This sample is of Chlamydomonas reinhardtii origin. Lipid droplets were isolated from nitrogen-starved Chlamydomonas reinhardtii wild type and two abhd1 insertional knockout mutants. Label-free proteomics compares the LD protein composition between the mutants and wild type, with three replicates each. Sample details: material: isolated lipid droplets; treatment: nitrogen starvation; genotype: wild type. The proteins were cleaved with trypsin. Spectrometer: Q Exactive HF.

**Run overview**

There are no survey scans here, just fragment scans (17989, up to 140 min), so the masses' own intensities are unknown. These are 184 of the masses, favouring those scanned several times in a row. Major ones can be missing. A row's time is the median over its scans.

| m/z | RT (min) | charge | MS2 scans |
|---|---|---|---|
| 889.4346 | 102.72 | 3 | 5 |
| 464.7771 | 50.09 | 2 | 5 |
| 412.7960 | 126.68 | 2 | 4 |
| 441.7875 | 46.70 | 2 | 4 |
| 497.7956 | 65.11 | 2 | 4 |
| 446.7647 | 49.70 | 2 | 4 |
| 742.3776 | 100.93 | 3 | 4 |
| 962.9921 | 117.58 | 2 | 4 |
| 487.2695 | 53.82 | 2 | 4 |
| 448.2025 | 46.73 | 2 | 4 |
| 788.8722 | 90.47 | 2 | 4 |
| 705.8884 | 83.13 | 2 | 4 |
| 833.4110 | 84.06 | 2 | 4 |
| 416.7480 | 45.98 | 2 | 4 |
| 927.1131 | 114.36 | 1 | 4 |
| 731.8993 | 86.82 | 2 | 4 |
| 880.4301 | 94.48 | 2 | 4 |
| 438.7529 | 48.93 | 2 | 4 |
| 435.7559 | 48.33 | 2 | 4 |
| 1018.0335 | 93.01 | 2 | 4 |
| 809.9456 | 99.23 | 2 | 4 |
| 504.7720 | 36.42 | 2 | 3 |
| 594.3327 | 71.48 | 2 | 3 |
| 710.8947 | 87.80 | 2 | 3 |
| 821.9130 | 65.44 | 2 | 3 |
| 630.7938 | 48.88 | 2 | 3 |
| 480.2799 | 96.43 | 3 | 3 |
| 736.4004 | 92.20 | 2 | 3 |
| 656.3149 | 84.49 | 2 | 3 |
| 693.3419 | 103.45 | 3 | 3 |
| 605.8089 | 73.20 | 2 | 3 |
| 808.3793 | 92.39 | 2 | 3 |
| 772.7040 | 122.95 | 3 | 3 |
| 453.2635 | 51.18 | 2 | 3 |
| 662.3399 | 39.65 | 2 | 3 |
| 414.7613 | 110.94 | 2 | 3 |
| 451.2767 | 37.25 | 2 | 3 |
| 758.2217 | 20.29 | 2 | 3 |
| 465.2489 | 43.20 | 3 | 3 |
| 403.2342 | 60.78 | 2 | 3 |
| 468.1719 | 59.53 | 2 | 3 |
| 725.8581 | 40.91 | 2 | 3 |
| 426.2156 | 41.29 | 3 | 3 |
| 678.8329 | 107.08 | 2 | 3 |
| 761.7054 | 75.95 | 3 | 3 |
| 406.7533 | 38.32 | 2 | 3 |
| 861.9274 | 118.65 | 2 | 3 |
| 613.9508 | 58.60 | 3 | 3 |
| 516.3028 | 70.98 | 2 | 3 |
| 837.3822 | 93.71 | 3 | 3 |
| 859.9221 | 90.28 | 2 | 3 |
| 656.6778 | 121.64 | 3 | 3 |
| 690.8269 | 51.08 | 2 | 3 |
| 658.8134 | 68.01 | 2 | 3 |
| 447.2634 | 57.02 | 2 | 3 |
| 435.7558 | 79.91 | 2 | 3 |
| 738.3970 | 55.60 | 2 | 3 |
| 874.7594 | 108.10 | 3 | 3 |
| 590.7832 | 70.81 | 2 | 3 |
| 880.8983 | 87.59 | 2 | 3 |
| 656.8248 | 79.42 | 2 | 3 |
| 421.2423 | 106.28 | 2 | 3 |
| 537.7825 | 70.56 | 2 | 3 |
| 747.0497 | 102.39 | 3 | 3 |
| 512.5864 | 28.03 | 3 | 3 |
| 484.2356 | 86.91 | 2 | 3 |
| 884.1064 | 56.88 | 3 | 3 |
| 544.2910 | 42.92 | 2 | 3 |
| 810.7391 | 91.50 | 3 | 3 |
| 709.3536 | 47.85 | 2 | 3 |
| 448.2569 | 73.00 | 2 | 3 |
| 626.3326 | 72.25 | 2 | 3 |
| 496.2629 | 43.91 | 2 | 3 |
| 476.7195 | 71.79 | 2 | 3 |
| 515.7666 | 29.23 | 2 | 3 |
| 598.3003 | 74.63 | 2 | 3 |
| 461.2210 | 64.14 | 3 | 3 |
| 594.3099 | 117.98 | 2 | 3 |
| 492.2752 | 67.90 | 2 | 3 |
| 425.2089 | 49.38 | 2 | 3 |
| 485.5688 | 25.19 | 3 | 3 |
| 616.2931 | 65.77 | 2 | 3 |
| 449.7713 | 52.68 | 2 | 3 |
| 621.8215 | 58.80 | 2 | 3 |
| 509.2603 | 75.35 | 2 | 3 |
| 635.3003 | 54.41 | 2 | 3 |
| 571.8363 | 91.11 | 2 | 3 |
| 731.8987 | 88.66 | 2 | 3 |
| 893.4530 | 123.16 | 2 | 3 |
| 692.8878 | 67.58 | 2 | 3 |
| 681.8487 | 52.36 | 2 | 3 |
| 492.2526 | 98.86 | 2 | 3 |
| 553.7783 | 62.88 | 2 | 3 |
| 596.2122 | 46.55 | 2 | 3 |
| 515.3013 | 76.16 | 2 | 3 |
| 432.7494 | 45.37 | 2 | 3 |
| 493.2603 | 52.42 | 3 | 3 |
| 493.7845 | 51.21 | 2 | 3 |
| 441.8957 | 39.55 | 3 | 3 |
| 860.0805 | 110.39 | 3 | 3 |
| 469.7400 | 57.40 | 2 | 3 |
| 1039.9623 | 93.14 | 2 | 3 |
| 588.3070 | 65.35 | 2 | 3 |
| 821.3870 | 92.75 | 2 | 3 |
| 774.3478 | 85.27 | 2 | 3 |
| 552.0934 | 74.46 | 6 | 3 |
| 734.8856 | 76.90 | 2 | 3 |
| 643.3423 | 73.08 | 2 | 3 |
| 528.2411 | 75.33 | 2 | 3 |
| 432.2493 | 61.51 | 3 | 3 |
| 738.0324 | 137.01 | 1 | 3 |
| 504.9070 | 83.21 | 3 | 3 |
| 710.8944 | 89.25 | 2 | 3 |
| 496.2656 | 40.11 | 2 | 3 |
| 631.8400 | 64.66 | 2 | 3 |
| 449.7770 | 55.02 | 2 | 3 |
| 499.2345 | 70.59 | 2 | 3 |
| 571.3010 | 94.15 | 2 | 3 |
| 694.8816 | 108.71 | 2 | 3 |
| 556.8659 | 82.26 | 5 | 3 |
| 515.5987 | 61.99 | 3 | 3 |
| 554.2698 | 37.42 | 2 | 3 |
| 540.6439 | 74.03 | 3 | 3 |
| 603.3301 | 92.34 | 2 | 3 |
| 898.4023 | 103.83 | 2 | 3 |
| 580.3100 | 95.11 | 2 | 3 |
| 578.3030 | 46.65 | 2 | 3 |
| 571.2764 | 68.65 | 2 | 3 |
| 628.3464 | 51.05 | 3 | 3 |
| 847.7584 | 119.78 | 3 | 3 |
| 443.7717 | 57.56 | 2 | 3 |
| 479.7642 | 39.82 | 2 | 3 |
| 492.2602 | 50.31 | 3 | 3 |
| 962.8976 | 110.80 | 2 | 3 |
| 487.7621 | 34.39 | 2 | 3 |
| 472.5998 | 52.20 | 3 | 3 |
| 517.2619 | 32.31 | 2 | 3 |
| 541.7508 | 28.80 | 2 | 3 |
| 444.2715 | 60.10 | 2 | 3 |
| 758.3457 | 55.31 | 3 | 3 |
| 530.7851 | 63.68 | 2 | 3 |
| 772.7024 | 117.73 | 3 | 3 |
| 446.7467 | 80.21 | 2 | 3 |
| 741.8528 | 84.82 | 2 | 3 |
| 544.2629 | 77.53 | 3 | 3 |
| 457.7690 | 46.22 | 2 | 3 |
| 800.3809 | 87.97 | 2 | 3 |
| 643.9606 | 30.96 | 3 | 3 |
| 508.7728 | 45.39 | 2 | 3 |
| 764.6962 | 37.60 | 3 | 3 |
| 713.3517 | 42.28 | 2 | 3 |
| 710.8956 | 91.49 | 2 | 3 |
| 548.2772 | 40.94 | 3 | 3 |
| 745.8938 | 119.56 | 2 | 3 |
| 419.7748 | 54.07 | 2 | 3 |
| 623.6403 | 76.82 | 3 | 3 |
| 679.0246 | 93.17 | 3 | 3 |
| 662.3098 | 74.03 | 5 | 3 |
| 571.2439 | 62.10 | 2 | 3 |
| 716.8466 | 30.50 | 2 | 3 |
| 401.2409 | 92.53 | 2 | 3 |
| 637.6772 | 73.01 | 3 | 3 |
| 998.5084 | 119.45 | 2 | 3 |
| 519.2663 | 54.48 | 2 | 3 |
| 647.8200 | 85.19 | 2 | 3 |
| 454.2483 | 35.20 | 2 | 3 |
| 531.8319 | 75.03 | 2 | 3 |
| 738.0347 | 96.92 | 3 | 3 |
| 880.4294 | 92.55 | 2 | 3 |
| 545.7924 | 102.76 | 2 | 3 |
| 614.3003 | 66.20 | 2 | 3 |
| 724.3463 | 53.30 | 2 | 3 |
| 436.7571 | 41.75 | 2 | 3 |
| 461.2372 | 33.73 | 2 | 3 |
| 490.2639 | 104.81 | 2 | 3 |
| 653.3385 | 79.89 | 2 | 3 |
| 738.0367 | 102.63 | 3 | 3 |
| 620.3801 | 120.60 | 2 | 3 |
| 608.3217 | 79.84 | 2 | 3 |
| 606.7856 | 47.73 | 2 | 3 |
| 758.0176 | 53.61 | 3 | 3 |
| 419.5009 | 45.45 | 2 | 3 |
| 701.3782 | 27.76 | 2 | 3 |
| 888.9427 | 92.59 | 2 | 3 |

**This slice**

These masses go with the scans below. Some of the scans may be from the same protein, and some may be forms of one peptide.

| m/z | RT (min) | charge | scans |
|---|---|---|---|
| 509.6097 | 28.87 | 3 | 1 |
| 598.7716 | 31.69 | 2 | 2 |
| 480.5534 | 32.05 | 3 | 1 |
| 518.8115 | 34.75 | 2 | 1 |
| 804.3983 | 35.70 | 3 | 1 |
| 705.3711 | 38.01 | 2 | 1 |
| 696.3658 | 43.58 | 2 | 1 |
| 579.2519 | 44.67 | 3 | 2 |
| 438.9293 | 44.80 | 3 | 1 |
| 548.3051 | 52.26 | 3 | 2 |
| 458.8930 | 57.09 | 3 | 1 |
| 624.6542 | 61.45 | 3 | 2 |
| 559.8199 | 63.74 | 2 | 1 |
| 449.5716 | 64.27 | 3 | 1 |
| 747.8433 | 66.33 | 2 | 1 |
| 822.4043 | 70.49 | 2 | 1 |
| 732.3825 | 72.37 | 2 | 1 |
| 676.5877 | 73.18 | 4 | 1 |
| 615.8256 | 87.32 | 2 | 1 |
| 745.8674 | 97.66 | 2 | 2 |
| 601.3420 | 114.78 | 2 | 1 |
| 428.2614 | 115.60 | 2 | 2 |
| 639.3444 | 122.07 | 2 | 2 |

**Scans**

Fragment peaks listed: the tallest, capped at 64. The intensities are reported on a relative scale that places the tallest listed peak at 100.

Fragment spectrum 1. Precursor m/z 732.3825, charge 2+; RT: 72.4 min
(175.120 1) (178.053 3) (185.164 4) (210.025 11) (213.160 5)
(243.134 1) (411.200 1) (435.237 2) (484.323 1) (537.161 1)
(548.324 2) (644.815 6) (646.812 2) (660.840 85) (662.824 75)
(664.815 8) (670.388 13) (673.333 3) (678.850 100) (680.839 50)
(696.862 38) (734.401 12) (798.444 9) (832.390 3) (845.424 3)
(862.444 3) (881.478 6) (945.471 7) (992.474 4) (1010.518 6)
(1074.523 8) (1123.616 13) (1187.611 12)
Interpreted peaks:
ion	m/z
y1+ +R	175.12
y3+ +IM(ox)	435.24
y4+ +I	548.32
y6+ +GE	734.40
y7+ +Q	862.44
b2+ +LV	213.16
y4-CH4SO+	484.32
y6-CH4SO+	670.39
y7-CH4SO+	798.44
y7-NH3+	845.42
y9-CH4SO+	1074.52
y10-CH4SO+	1187.61
a2+	185.16
Peptide: LVLEM(ox)QGEIIM(ox)R (confidence 0.90)

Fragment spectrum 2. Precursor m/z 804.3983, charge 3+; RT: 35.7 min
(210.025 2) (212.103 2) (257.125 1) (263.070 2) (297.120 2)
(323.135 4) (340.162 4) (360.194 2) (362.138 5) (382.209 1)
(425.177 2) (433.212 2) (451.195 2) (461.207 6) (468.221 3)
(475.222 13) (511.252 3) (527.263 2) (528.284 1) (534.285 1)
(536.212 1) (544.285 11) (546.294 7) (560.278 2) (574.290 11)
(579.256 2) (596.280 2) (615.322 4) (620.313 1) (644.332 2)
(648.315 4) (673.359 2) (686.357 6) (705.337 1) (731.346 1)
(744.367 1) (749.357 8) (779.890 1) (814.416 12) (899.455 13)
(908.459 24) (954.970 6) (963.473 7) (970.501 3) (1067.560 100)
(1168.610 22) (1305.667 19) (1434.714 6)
Interpreted peaks:
ion	m/z
y5+	544.29
y6+ +A	615.32
y7+ +A	686.36
y8+ +Q	814.42
y10+ +GV	970.50
y11+ +P	1067.56
y11++	534.29
y12+ +T	1168.61
y13+ +H	1305.67
y14+ +E	1434.71
y19++	908.46
b2+ +(+26)-QG	212.10
b3+ +Q	340.16
b4+ +Q	468.22
b5+ +Q	596.28
y5-NH3+	527.26
y13-H2O++	644.33
y15-H2O++	744.37
y16-H2O++	779.89
y19-H2O++	899.46
b3-NH3+	323.14
b4-NH3+	451.20
b5-NH3+	579.26
internal QQ	257.13
internal PGVQ	382.21
internal PAAAAE	511.25
Peptide: (+26)-QGQQQPAAAAEHTPGVQAAPTGNR (confidence 0.80)

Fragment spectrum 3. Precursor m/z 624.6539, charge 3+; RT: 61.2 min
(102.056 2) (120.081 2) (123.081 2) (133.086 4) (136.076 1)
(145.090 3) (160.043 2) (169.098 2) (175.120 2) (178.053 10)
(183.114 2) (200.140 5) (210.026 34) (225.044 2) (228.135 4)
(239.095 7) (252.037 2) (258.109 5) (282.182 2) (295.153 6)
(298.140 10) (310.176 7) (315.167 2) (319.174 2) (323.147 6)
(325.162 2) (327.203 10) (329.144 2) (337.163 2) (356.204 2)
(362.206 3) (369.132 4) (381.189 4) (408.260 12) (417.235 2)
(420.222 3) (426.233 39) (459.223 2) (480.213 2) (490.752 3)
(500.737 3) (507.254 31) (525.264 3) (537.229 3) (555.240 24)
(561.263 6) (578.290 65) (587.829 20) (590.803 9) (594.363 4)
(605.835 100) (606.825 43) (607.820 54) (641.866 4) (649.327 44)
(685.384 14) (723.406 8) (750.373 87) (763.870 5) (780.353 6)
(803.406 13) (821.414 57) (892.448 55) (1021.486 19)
Interpreted peaks:
ion	m/z
y1+ +R	175.12
y3+ +SG	319.17
y4+ +T	420.22
y5+ +S	507.25
y6+ +A	578.29
y7+ +A	649.33
y8+ +T	750.37
y9+ +A	821.41
y10+ +A	892.45
y11+ +E	1021.49
b2+ +QV	228.14
b3+ +V	327.20
b6+ +VPA	594.36
b7+ +E	723.41
y6-NH3+	561.26
y9-H2O+	803.41
b3-NH3+	310.18
b4-H2O+	408.26
a2+	200.14
internal PA	169.10
internal EQ	258.11
internal PAE	298.14
internal AATA	315.17
internal AEQ	329.14
internal PAEQE	555.24
Imm-E	102.06
Peptide: QVVVPAEQEAATAASTSGR (confidence 0.99)

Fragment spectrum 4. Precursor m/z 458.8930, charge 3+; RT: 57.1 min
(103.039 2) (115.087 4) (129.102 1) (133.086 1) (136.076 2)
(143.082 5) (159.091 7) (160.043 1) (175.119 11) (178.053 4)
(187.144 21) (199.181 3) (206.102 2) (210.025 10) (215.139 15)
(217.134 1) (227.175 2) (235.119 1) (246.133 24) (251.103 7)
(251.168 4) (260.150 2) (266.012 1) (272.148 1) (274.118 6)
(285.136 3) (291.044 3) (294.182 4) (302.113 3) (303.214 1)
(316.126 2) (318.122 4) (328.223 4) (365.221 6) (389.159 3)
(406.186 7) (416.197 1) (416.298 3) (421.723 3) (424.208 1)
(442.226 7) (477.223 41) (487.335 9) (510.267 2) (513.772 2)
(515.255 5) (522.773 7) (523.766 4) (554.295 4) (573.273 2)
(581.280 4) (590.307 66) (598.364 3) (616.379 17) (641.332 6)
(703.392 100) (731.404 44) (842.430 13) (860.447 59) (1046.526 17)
Interpreted peaks:
ion	m/z
y1+ +R	175.12
y2+ +K	303.21
y3+ +L	416.30
y4+ +A	487.34
y5+ +E	616.38
y6+ +D	731.40
y7+ +E	860.45
y8+ +W	1046.53
y8++	523.77
y9++ +D	581.28
b2+ +AA	143.08
y5-H2O+	598.36
y7-H2O+	842.43
y7-H2O++	421.72
y8-NH3++	515.26
a2+	115.09
Imm-W	159.09
Peptide: AAADWEDEALKR (confidence 0.99)

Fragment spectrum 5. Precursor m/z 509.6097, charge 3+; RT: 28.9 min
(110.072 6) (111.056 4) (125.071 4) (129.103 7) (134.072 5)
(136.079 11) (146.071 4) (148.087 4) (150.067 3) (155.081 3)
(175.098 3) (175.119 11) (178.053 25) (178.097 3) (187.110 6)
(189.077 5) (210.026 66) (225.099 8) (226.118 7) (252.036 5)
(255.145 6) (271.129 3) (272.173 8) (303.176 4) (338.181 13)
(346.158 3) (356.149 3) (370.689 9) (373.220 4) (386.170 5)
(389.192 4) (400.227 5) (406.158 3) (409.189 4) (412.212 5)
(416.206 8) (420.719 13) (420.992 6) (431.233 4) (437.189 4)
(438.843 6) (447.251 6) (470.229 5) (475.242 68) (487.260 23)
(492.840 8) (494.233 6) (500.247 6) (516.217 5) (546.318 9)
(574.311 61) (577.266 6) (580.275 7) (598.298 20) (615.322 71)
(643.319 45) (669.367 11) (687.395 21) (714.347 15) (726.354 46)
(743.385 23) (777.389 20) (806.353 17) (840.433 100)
Interpreted peaks:
ion	m/z
y1+ +R	175.12
y2+ +P	272.17
y3+ +T	373.22
y4+ +N	487.26
y5+ +Q	615.32
y6+ +Q	743.39
y7+ +P	840.43
y7++	420.72
b2+ +SH	225.10
b3+ +L	338.18
b4+ +H	475.24
b5+ +V	574.31
b6+ +L	687.40
y2-NH3+	255.15
y5-NH3+	598.30
y6-NH3+	726.35
y7-NH3++	412.21
a5+	546.32
internal PQ	226.12
Imm-H	110.07
Peptide: SHLHVLPQQNTPR (confidence 0.99)

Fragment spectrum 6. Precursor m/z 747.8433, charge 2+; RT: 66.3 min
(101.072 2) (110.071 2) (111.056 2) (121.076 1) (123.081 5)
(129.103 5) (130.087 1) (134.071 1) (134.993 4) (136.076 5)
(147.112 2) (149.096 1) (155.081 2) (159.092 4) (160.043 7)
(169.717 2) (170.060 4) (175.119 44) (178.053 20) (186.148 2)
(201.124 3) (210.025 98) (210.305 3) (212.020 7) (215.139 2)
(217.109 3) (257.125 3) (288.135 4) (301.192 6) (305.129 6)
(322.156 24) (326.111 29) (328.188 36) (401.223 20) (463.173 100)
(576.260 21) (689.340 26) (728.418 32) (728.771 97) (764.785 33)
Interpreted peaks:
ion	m/z
y1+ +R	175.12
y2+ +C(triox)	326.11
y3+ +H	463.17
y4+ +I	576.26
y5+ +L	689.34
a2+	322.16
Imm-Q	101.07
Imm-H	110.07
Imm-Y	136.08
Imm-W	159.09
Peptide: WYQQAELIHC(triox)R (confidence 0.90)

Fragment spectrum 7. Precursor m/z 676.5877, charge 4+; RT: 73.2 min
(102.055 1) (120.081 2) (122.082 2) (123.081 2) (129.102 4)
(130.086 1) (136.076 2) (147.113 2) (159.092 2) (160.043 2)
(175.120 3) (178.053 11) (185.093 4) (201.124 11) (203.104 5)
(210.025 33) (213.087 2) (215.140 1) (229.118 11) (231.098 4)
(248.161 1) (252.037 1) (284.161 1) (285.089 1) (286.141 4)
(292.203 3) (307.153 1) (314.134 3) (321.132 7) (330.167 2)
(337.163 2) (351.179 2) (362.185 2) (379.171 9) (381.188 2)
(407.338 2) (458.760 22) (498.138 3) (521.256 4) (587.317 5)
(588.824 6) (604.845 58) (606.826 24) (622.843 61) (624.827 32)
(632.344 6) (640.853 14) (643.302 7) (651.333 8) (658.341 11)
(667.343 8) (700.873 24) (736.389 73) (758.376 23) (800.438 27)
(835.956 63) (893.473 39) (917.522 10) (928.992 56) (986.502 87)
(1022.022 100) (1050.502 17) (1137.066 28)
Interpreted peaks:
ion	m/z
y1+ +R	175.12
y5+	632.34
y8++ +AGR	458.76
y11++ +AAD	587.32
y12++ +Q	651.33
y13++ +V	700.87
y14++ +A	736.39
y15++ +K	800.44
y16++ +A	835.96
y17++ +D	893.47
y18++ +A	928.99
y19++ +D	986.50
y20++ +A	1022.02
y22++ +TE	1137.07
y22+++	758.38
b2+ +VE	229.12
b3+ +T	330.17
b6-H2O+	643.30
a2+	201.12
internal TT-H2O	185.09
internal TT	203.10
internal ET-H2O	213.09
internal ET	231.10
Imm-E	102.06
Imm-W	159.09
Peptide: VETTTEADADAKAVQAADAGRAW(ox)LAR (confidence 0.70)

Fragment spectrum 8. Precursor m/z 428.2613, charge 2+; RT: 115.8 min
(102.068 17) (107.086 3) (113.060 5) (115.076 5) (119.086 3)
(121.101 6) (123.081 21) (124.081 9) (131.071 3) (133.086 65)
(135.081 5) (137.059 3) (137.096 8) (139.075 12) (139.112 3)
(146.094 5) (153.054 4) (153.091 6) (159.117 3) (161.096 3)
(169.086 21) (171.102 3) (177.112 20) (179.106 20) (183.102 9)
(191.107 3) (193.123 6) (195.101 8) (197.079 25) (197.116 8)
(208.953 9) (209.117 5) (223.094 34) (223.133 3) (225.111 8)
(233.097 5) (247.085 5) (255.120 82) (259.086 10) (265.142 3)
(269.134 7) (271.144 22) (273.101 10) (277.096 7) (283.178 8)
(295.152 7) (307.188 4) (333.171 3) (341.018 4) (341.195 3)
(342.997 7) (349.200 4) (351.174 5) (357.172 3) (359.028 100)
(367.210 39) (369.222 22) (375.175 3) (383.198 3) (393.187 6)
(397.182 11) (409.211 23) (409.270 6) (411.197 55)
Interpreted peaks: -
Peptide: unassigned

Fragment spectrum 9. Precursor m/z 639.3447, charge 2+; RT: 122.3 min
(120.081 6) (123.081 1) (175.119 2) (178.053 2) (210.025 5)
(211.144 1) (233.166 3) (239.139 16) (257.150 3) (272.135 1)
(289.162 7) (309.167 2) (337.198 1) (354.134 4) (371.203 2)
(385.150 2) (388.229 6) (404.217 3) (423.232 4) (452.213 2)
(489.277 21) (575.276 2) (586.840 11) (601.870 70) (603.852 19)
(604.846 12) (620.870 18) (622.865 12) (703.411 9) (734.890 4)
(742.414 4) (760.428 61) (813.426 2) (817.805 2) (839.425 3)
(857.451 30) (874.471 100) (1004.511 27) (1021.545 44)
Interpreted peaks: -
Peptide: none found

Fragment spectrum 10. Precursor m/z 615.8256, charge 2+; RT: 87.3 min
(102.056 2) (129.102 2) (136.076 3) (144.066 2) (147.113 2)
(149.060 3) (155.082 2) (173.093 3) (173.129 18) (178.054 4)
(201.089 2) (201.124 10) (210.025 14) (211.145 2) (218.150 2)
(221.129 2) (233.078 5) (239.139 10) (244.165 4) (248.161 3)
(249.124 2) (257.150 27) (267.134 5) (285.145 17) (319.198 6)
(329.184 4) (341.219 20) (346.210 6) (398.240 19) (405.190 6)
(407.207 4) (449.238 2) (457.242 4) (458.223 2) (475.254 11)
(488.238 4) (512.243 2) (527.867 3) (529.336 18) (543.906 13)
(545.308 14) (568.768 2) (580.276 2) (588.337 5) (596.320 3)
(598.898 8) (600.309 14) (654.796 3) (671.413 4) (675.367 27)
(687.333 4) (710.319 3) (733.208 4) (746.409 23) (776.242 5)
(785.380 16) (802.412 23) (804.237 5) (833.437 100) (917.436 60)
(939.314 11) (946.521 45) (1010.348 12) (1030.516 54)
Interpreted peaks:
ion	m/z
y1+ +K	147.11
y2+ +P	244.17
y3+ +P	341.22
y4+ +G	398.24
y5+ +F	545.31
y7+ +QE	802.41
y8+ +D	917.44
y9+ +L	1030.52
b2+ +SL	201.12
y1-H2O+	129.10
y7-NH3+	785.38
a2+	173.13
Imm-E	102.06
Peptide: SLLDQEFGPPK (confidence 0.90)

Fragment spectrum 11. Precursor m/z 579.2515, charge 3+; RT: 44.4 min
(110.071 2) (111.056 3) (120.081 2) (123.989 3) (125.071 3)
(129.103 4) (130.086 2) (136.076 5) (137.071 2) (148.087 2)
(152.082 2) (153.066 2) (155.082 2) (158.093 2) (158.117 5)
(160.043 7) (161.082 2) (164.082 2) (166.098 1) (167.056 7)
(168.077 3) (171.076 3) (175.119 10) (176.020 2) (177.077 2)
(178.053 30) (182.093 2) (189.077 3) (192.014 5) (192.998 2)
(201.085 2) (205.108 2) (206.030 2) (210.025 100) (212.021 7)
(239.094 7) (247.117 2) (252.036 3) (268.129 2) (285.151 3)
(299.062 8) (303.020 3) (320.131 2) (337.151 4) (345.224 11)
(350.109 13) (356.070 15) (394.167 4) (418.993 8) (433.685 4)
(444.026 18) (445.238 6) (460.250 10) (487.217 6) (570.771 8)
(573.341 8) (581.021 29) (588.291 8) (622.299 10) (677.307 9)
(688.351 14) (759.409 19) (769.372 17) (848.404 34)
Interpreted peaks: -
Peptide: unknown

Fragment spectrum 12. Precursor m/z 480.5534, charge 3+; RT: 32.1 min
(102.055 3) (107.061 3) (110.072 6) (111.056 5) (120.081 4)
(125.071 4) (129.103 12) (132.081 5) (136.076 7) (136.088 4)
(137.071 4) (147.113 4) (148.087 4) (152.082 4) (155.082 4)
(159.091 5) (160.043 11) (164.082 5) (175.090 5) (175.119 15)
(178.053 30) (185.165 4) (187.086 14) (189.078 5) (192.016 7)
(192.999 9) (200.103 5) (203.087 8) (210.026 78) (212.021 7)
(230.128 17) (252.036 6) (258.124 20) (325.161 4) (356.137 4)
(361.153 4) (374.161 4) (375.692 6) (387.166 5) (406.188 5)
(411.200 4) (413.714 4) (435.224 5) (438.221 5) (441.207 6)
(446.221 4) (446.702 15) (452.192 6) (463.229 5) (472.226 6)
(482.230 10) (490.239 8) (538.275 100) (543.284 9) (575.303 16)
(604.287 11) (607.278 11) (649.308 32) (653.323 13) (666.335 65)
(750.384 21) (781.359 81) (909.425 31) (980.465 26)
Interpreted peaks:
ion	m/z
y1+ +R	175.12
y4+ +PHE	538.28
y5+ +Q	666.34
y6+ +D	781.36
y7+ +Q	909.43
y8+ +A	980.47
b2+ +AW	258.12
y5-NH3+	649.31
y5-NH3++	325.16
y7-NH3++	446.70
a2+	230.13
internal MA-CO	175.09
internal AQ	200.10
internal MA	203.09
Imm-E	102.06
Imm-H	110.07
Imm-W	159.09
Peptide: AWMAAQDQPHER (confidence 0.99)

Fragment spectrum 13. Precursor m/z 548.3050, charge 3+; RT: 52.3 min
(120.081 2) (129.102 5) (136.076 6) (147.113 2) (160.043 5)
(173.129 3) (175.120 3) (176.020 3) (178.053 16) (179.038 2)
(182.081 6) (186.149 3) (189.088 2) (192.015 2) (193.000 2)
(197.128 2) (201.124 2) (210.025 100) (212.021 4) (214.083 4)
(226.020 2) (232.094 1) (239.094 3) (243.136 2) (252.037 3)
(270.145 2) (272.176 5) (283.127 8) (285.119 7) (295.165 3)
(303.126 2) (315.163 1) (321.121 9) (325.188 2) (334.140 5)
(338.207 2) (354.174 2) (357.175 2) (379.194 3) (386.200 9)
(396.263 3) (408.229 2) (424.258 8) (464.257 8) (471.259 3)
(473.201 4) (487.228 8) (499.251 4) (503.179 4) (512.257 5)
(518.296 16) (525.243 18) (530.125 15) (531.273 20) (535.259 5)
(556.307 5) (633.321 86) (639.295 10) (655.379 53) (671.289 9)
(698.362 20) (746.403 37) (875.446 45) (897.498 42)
Interpreted peaks:
ion	m/z
y1+ +K	147.11
y5+	518.30
y6+ +N(deam)	633.32
y7+ +L	746.40
y8+ +E	875.45
b5+	556.31
b6+ +V	655.38
b8+ +IE	897.50
y1-H2O+	129.10
b5-NH3++	270.15
internal IE	243.14
internal LDQ	357.18
Peptide: AKLDQVIELN(deam)GGKEK (confidence 0.65)

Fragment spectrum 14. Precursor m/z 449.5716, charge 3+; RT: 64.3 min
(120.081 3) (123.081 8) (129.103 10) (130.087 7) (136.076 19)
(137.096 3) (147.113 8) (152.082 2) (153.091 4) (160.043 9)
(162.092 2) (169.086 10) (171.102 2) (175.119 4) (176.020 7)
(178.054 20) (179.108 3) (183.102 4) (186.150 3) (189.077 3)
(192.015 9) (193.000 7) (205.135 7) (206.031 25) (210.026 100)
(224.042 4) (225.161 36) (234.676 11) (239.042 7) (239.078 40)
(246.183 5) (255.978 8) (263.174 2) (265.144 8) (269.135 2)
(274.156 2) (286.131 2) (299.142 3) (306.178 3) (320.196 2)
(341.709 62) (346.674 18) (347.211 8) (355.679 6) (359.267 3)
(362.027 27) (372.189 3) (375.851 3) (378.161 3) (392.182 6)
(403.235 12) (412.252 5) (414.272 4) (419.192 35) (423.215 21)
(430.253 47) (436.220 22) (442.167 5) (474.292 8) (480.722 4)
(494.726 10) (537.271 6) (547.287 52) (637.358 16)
Interpreted peaks: -
Peptide: none found

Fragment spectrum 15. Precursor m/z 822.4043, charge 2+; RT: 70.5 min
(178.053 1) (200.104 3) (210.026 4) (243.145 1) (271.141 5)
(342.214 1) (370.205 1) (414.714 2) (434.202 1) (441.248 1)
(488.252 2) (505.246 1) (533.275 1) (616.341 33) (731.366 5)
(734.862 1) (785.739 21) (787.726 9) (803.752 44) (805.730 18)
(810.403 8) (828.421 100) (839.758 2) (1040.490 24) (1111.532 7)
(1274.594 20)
Interpreted peaks:
ion	m/z
y6+	616.34
y7+ +N(deam)	731.37
y8+ +P	828.42
y8++	414.71
y10+ +PD	1040.49
y11+ +A	1111.53
y12+ +Y	1274.59
b3+ +GAA	200.10
b4+ +A	271.14
b5+ +V	370.21
b6+ +Y	533.28
y8-H2O+	810.40
a4+	243.15
a5+	342.21
Peptide: GAAAVYAPDPN(deam)AGALER (confidence 0.99)

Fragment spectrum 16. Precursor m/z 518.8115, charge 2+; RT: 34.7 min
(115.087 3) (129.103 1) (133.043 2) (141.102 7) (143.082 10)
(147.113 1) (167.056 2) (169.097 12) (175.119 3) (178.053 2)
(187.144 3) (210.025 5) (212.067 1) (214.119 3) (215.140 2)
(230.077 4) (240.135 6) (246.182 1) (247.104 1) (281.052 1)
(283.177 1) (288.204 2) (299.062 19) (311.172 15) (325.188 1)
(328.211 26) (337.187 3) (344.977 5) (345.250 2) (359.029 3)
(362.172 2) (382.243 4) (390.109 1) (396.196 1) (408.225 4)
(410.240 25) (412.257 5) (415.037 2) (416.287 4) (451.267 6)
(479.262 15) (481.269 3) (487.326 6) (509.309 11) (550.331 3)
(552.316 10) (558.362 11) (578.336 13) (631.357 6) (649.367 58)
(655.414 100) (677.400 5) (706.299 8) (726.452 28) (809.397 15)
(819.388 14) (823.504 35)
Interpreted peaks:
ion	m/z
y1+ +K	147.11
y2+ +V	246.18
y3+ +V	345.25
y4+ +A	416.29
y5+ +A	487.33
y6+ +A	558.36
y7+ +P	655.41
y7++	328.21
y8+ +A	726.45
y9+ +P	823.50
y9++	412.26
b2+ +AA	143.08
b3+ +A	214.12
b4+ +P	311.17
b6+ +AP	479.26
y1-H2O+	129.10
a2+	115.09
a4+	283.18
internal AP-CO	141.10
internal AP	169.10
internal AAP	240.14
internal APAP	337.19
internal PAPAA	408.23
internal PAAAV	410.24
internal PAAAVV	509.31
Peptide: AAAPAPAAAVVK (confidence 0.99)
Probable second peptide in the scan: DNC(cam)PTYLR, charge 2, m/z 519.74; its peaks: y1+ 175.12, b2+ 230.08, y2+ 288.20, b3+ 390.11, y3+ 451.27, y4+ 552.32, y5+ 649.37, y6+ 809.40

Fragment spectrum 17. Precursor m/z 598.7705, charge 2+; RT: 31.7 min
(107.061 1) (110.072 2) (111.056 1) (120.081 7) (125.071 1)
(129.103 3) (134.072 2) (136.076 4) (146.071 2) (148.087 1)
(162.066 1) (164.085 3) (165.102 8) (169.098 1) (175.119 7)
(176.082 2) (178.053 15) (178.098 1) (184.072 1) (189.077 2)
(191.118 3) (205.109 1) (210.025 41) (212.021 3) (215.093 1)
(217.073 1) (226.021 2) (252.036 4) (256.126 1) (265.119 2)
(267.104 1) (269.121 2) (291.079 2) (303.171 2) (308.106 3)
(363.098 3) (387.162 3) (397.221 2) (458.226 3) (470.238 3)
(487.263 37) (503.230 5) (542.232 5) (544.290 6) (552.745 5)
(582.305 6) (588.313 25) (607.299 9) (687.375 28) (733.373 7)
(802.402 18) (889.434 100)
Interpreted peaks:
ion	m/z
y1+ +R	175.12
y5+	487.26
y6+ +T	588.31
y7+ +V	687.38
y8+ +D	802.40
y9+ +S	889.43
b2+ +FC(cam)	308.11
y5-NH3+	470.24
internal C(cam)SD	363.10
Imm-F	120.08
Peptide: FC(cam)SDVTPGSAR (confidence 0.99)

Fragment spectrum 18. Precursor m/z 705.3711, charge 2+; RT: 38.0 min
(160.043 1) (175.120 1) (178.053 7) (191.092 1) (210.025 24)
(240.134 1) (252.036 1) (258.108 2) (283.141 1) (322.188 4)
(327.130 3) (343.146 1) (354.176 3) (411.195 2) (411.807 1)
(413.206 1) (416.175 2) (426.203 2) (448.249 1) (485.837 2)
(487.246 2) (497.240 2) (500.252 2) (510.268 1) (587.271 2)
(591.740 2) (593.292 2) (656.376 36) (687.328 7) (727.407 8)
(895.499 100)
Interpreted peaks:
ion	m/z
y8+	656.38
y9+ +A	727.41
y11+ +PA	895.50
y11++	448.25
b5+	416.18
b6-H2O+	497.24
internal PAA	240.13
internal AEG	258.11
internal APGG	283.14
internal PGGAA	354.18
internal PGGAAG	411.20
Peptide: ASAEGVPAAPGGAAGVK (confidence 0.90)

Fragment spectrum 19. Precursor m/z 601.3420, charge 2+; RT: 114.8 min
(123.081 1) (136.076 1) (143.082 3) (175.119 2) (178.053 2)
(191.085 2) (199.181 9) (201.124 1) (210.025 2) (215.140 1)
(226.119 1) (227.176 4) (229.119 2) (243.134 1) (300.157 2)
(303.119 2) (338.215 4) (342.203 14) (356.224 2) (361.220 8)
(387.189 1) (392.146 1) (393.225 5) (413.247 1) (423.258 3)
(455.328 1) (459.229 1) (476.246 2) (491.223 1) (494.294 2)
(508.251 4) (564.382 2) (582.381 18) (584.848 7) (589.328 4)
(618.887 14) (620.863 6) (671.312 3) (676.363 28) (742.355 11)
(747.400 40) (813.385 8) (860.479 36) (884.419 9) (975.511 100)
Interpreted peaks:
ion	m/z
y1+ +R	175.12
y3+ +SV	361.22
y4+ +D	476.25
y5+ +L	589.33
y6+ +S	676.36
y7+ +A	747.40
y8+ +L	860.48
y9+ +D	975.51
b2+ +LL	227.18
b3+ +D	342.20
a2+	199.18
internal SL	201.12
internal LD	229.12
internal DLA	300.16
internal DLAS	387.19
Peptide: LLDLASLDSVR (confidence 0.99)

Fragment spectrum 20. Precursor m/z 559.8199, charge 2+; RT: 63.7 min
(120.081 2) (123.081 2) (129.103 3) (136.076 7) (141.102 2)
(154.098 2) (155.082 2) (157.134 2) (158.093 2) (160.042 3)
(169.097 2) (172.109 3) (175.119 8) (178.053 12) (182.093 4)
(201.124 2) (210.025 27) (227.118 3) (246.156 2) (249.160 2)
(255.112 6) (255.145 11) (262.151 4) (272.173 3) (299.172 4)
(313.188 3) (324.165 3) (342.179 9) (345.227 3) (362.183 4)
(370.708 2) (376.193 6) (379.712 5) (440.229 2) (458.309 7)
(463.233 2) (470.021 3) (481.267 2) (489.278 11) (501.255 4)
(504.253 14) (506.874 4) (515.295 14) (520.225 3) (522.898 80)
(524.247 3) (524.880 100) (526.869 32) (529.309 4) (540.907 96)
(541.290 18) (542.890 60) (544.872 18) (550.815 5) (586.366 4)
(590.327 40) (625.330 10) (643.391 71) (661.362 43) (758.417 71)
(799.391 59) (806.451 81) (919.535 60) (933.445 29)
Interpreted peaks:
ion	m/z
y1+ +R	175.12
y2+ +A	246.16
y3+ +V	345.23
y4+ +L	458.31
y5+ +Q	586.37
y6+ +G	643.39
y7+ +Y	806.45
y8+ +L	919.54
b3+ +QAL	313.19
y1-NH3+	158.09
b2-H2O+	182.09
a2+	172.11
prec-H2O++	550.82
internal GQL	299.17
Imm-Y	136.08
Peptide: QALYGQLVAR (confidence 0.99)

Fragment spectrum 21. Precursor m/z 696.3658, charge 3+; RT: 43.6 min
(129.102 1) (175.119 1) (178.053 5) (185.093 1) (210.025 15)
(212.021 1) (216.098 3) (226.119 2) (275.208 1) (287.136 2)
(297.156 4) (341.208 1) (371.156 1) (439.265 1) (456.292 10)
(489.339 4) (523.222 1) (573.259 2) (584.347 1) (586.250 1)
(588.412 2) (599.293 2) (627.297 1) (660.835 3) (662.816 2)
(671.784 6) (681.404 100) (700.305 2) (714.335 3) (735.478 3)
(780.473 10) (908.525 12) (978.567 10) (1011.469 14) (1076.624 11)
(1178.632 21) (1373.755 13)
Interpreted peaks:
ion	m/z
y1+ +R	175.12
y4+ +PIA	456.29
y5+ +Q	584.35
y6+ +P	681.40
y6++	341.21
y7+ +V	780.47
y8+ +Q	908.53
y10+ +PA	1076.62
y13+ +PAE	1373.76
b2+ +SP	185.09
b4+ +EG	371.16
b6+ +SQ	586.25
b7+ +K	714.34
b10+ +PAE	1011.47
y4-NH3+	439.27
internal SQ	216.10
internal PQ	226.12
internal PAQ	297.16
Peptide: SPEGSQKPAEPAQVPQPIAR (confidence 0.99)

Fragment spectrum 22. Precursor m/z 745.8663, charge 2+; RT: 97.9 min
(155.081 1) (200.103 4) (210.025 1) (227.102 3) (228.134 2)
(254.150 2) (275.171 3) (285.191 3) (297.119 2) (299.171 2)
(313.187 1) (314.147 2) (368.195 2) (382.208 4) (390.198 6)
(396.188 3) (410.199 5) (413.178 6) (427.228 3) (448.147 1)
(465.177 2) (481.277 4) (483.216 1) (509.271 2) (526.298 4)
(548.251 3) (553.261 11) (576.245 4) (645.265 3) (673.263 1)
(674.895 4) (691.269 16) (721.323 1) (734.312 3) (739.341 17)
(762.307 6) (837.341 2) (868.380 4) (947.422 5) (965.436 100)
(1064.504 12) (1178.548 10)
Interpreted peaks:
ion	m/z
y3+ +AGK	275.17
y4+ +D	390.20
y5+ +Y	553.26
y6+ +W	739.34
y7+ +E	868.38
y8+ +P	965.44
y8++	483.22
y9+ +V	1064.50
y10+ +N	1178.55
b3+ +AGA	200.10
b4+ +L	313.19
b5+ +N	427.23
b6+ +V	526.30
y6-H2O+	721.32
y8-H2O+	947.42
b5-NH3+	410.20
b6-NH3+	509.27
a4+	285.19
internal PE	227.10
internal LN	228.13
internal ALN	299.17
internal WYD	465.18
internal PEWY	576.25
internal PEWYD	691.27
internal PEWYDA	762.31
Peptide: AGALNVPEWYDAGK (confidence 0.99)

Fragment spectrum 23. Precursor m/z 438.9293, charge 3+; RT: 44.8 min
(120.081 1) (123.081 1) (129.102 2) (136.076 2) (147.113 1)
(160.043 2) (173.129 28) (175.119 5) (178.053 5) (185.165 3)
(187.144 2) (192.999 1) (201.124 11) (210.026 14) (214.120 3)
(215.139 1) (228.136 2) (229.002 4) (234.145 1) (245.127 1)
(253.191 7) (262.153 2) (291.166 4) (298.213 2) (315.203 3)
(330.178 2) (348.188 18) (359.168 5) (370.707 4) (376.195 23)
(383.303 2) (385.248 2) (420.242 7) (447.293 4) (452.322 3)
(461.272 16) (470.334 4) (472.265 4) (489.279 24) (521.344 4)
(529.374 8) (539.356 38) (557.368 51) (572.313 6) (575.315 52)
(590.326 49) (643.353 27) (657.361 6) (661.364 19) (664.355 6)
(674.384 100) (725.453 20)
Interpreted peaks: -
Peptide: no reliable match

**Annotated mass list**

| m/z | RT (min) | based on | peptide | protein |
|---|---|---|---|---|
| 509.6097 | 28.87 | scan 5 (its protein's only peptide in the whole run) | SHLHVLPQQNTPR | histidine kinase (A0A2K3E007) (rests on one peptide) |
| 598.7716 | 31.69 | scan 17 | FC(cam)SDVTPGSAR | Golgi apparatus protein 1 (A8JFZ2) |
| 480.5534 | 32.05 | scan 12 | AWMAAQDQPHER | psbD |
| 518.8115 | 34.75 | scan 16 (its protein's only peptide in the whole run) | AAAPAPAAAVVK | Uncharacterized protein (A0A2K3DWT3) (rests on one peptide) |
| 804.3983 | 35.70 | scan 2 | (+26)-QGQQQPAAAAEHTPGVQAAPTGNR (uncertain) | Uncharacterized protein (A0A2K3DNW4), if the peptide is right |
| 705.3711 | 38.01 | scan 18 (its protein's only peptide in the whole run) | ASAEGVPAAPGGAAGVK | Uncharacterized protein (A0A2K3DEA0) (rests on one peptide) |
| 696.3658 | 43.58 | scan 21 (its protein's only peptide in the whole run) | SPEGSQKPAEPAQVPQPIAR | Protein kinase domain-containing protein (A0A2K3E3D1) (rests on one peptide) |
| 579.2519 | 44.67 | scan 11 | no label | - |
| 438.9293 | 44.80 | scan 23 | no label | - |
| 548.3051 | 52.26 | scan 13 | AKLDQVIELN(deam)GGKEK (uncertain) | Uncharacterized protein (A0A2K3E4T1), if the peptide is right |
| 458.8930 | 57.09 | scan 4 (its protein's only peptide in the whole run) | AAADWEDEALKR | Mitochondrial NADH:ubiquinone oxidoreductase 10 kDa subunit (Q6QAY2) (rests on one peptide) |
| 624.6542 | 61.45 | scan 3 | QVVVPAEQEAATAASTSGR | Serine aminopeptidase S33 domain-containing protein (A0A2K3CQ50) |
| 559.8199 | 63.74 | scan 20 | QALYGQLVAR | Aspartate aminotransferase (A8J129) |
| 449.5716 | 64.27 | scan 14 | no label | - |
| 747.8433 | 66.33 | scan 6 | WYQQAELIHC(triox)R | LhcI-4 |
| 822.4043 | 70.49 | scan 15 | GAAAVYAPDPN(deam)AGALER | Uncharacterized protein (A0A2K3DNW4) |
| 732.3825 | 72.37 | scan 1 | LVLEM(ox)QGEIIM(ox)R | NADH dehydrogenase subunit 7 (Q6V9A8) |
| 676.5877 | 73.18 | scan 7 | VETTTEADADAKAVQAADAGRAW(ox)LAR (uncertain) | Uncharacterized protein (A0A2K3DNW4), if the peptide is right |
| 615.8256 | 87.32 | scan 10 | SLLDQEFGPPK | PPM-type phosphatase domain-containing protein (A0A2K3DTX8) |
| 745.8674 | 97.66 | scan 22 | AGALNVPEWYDAGK | LhcI-4 |
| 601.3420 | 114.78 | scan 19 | LLDLASLDSVR | Uncharacterized protein (A0A2K3D8N5) |
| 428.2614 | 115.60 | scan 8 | likely a PEG-type polymer or detergent, one of a series 44.026 Da apart in neutral mass | - |
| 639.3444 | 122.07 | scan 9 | no label | - |

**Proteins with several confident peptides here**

- Scans 6 and 22: 2 peptides of Chlorophyll a-b binding protein, chloroplastic (LhcI-4, Q75VY7). These scans cover residues 68-78 and 96-109 of its 243 residues.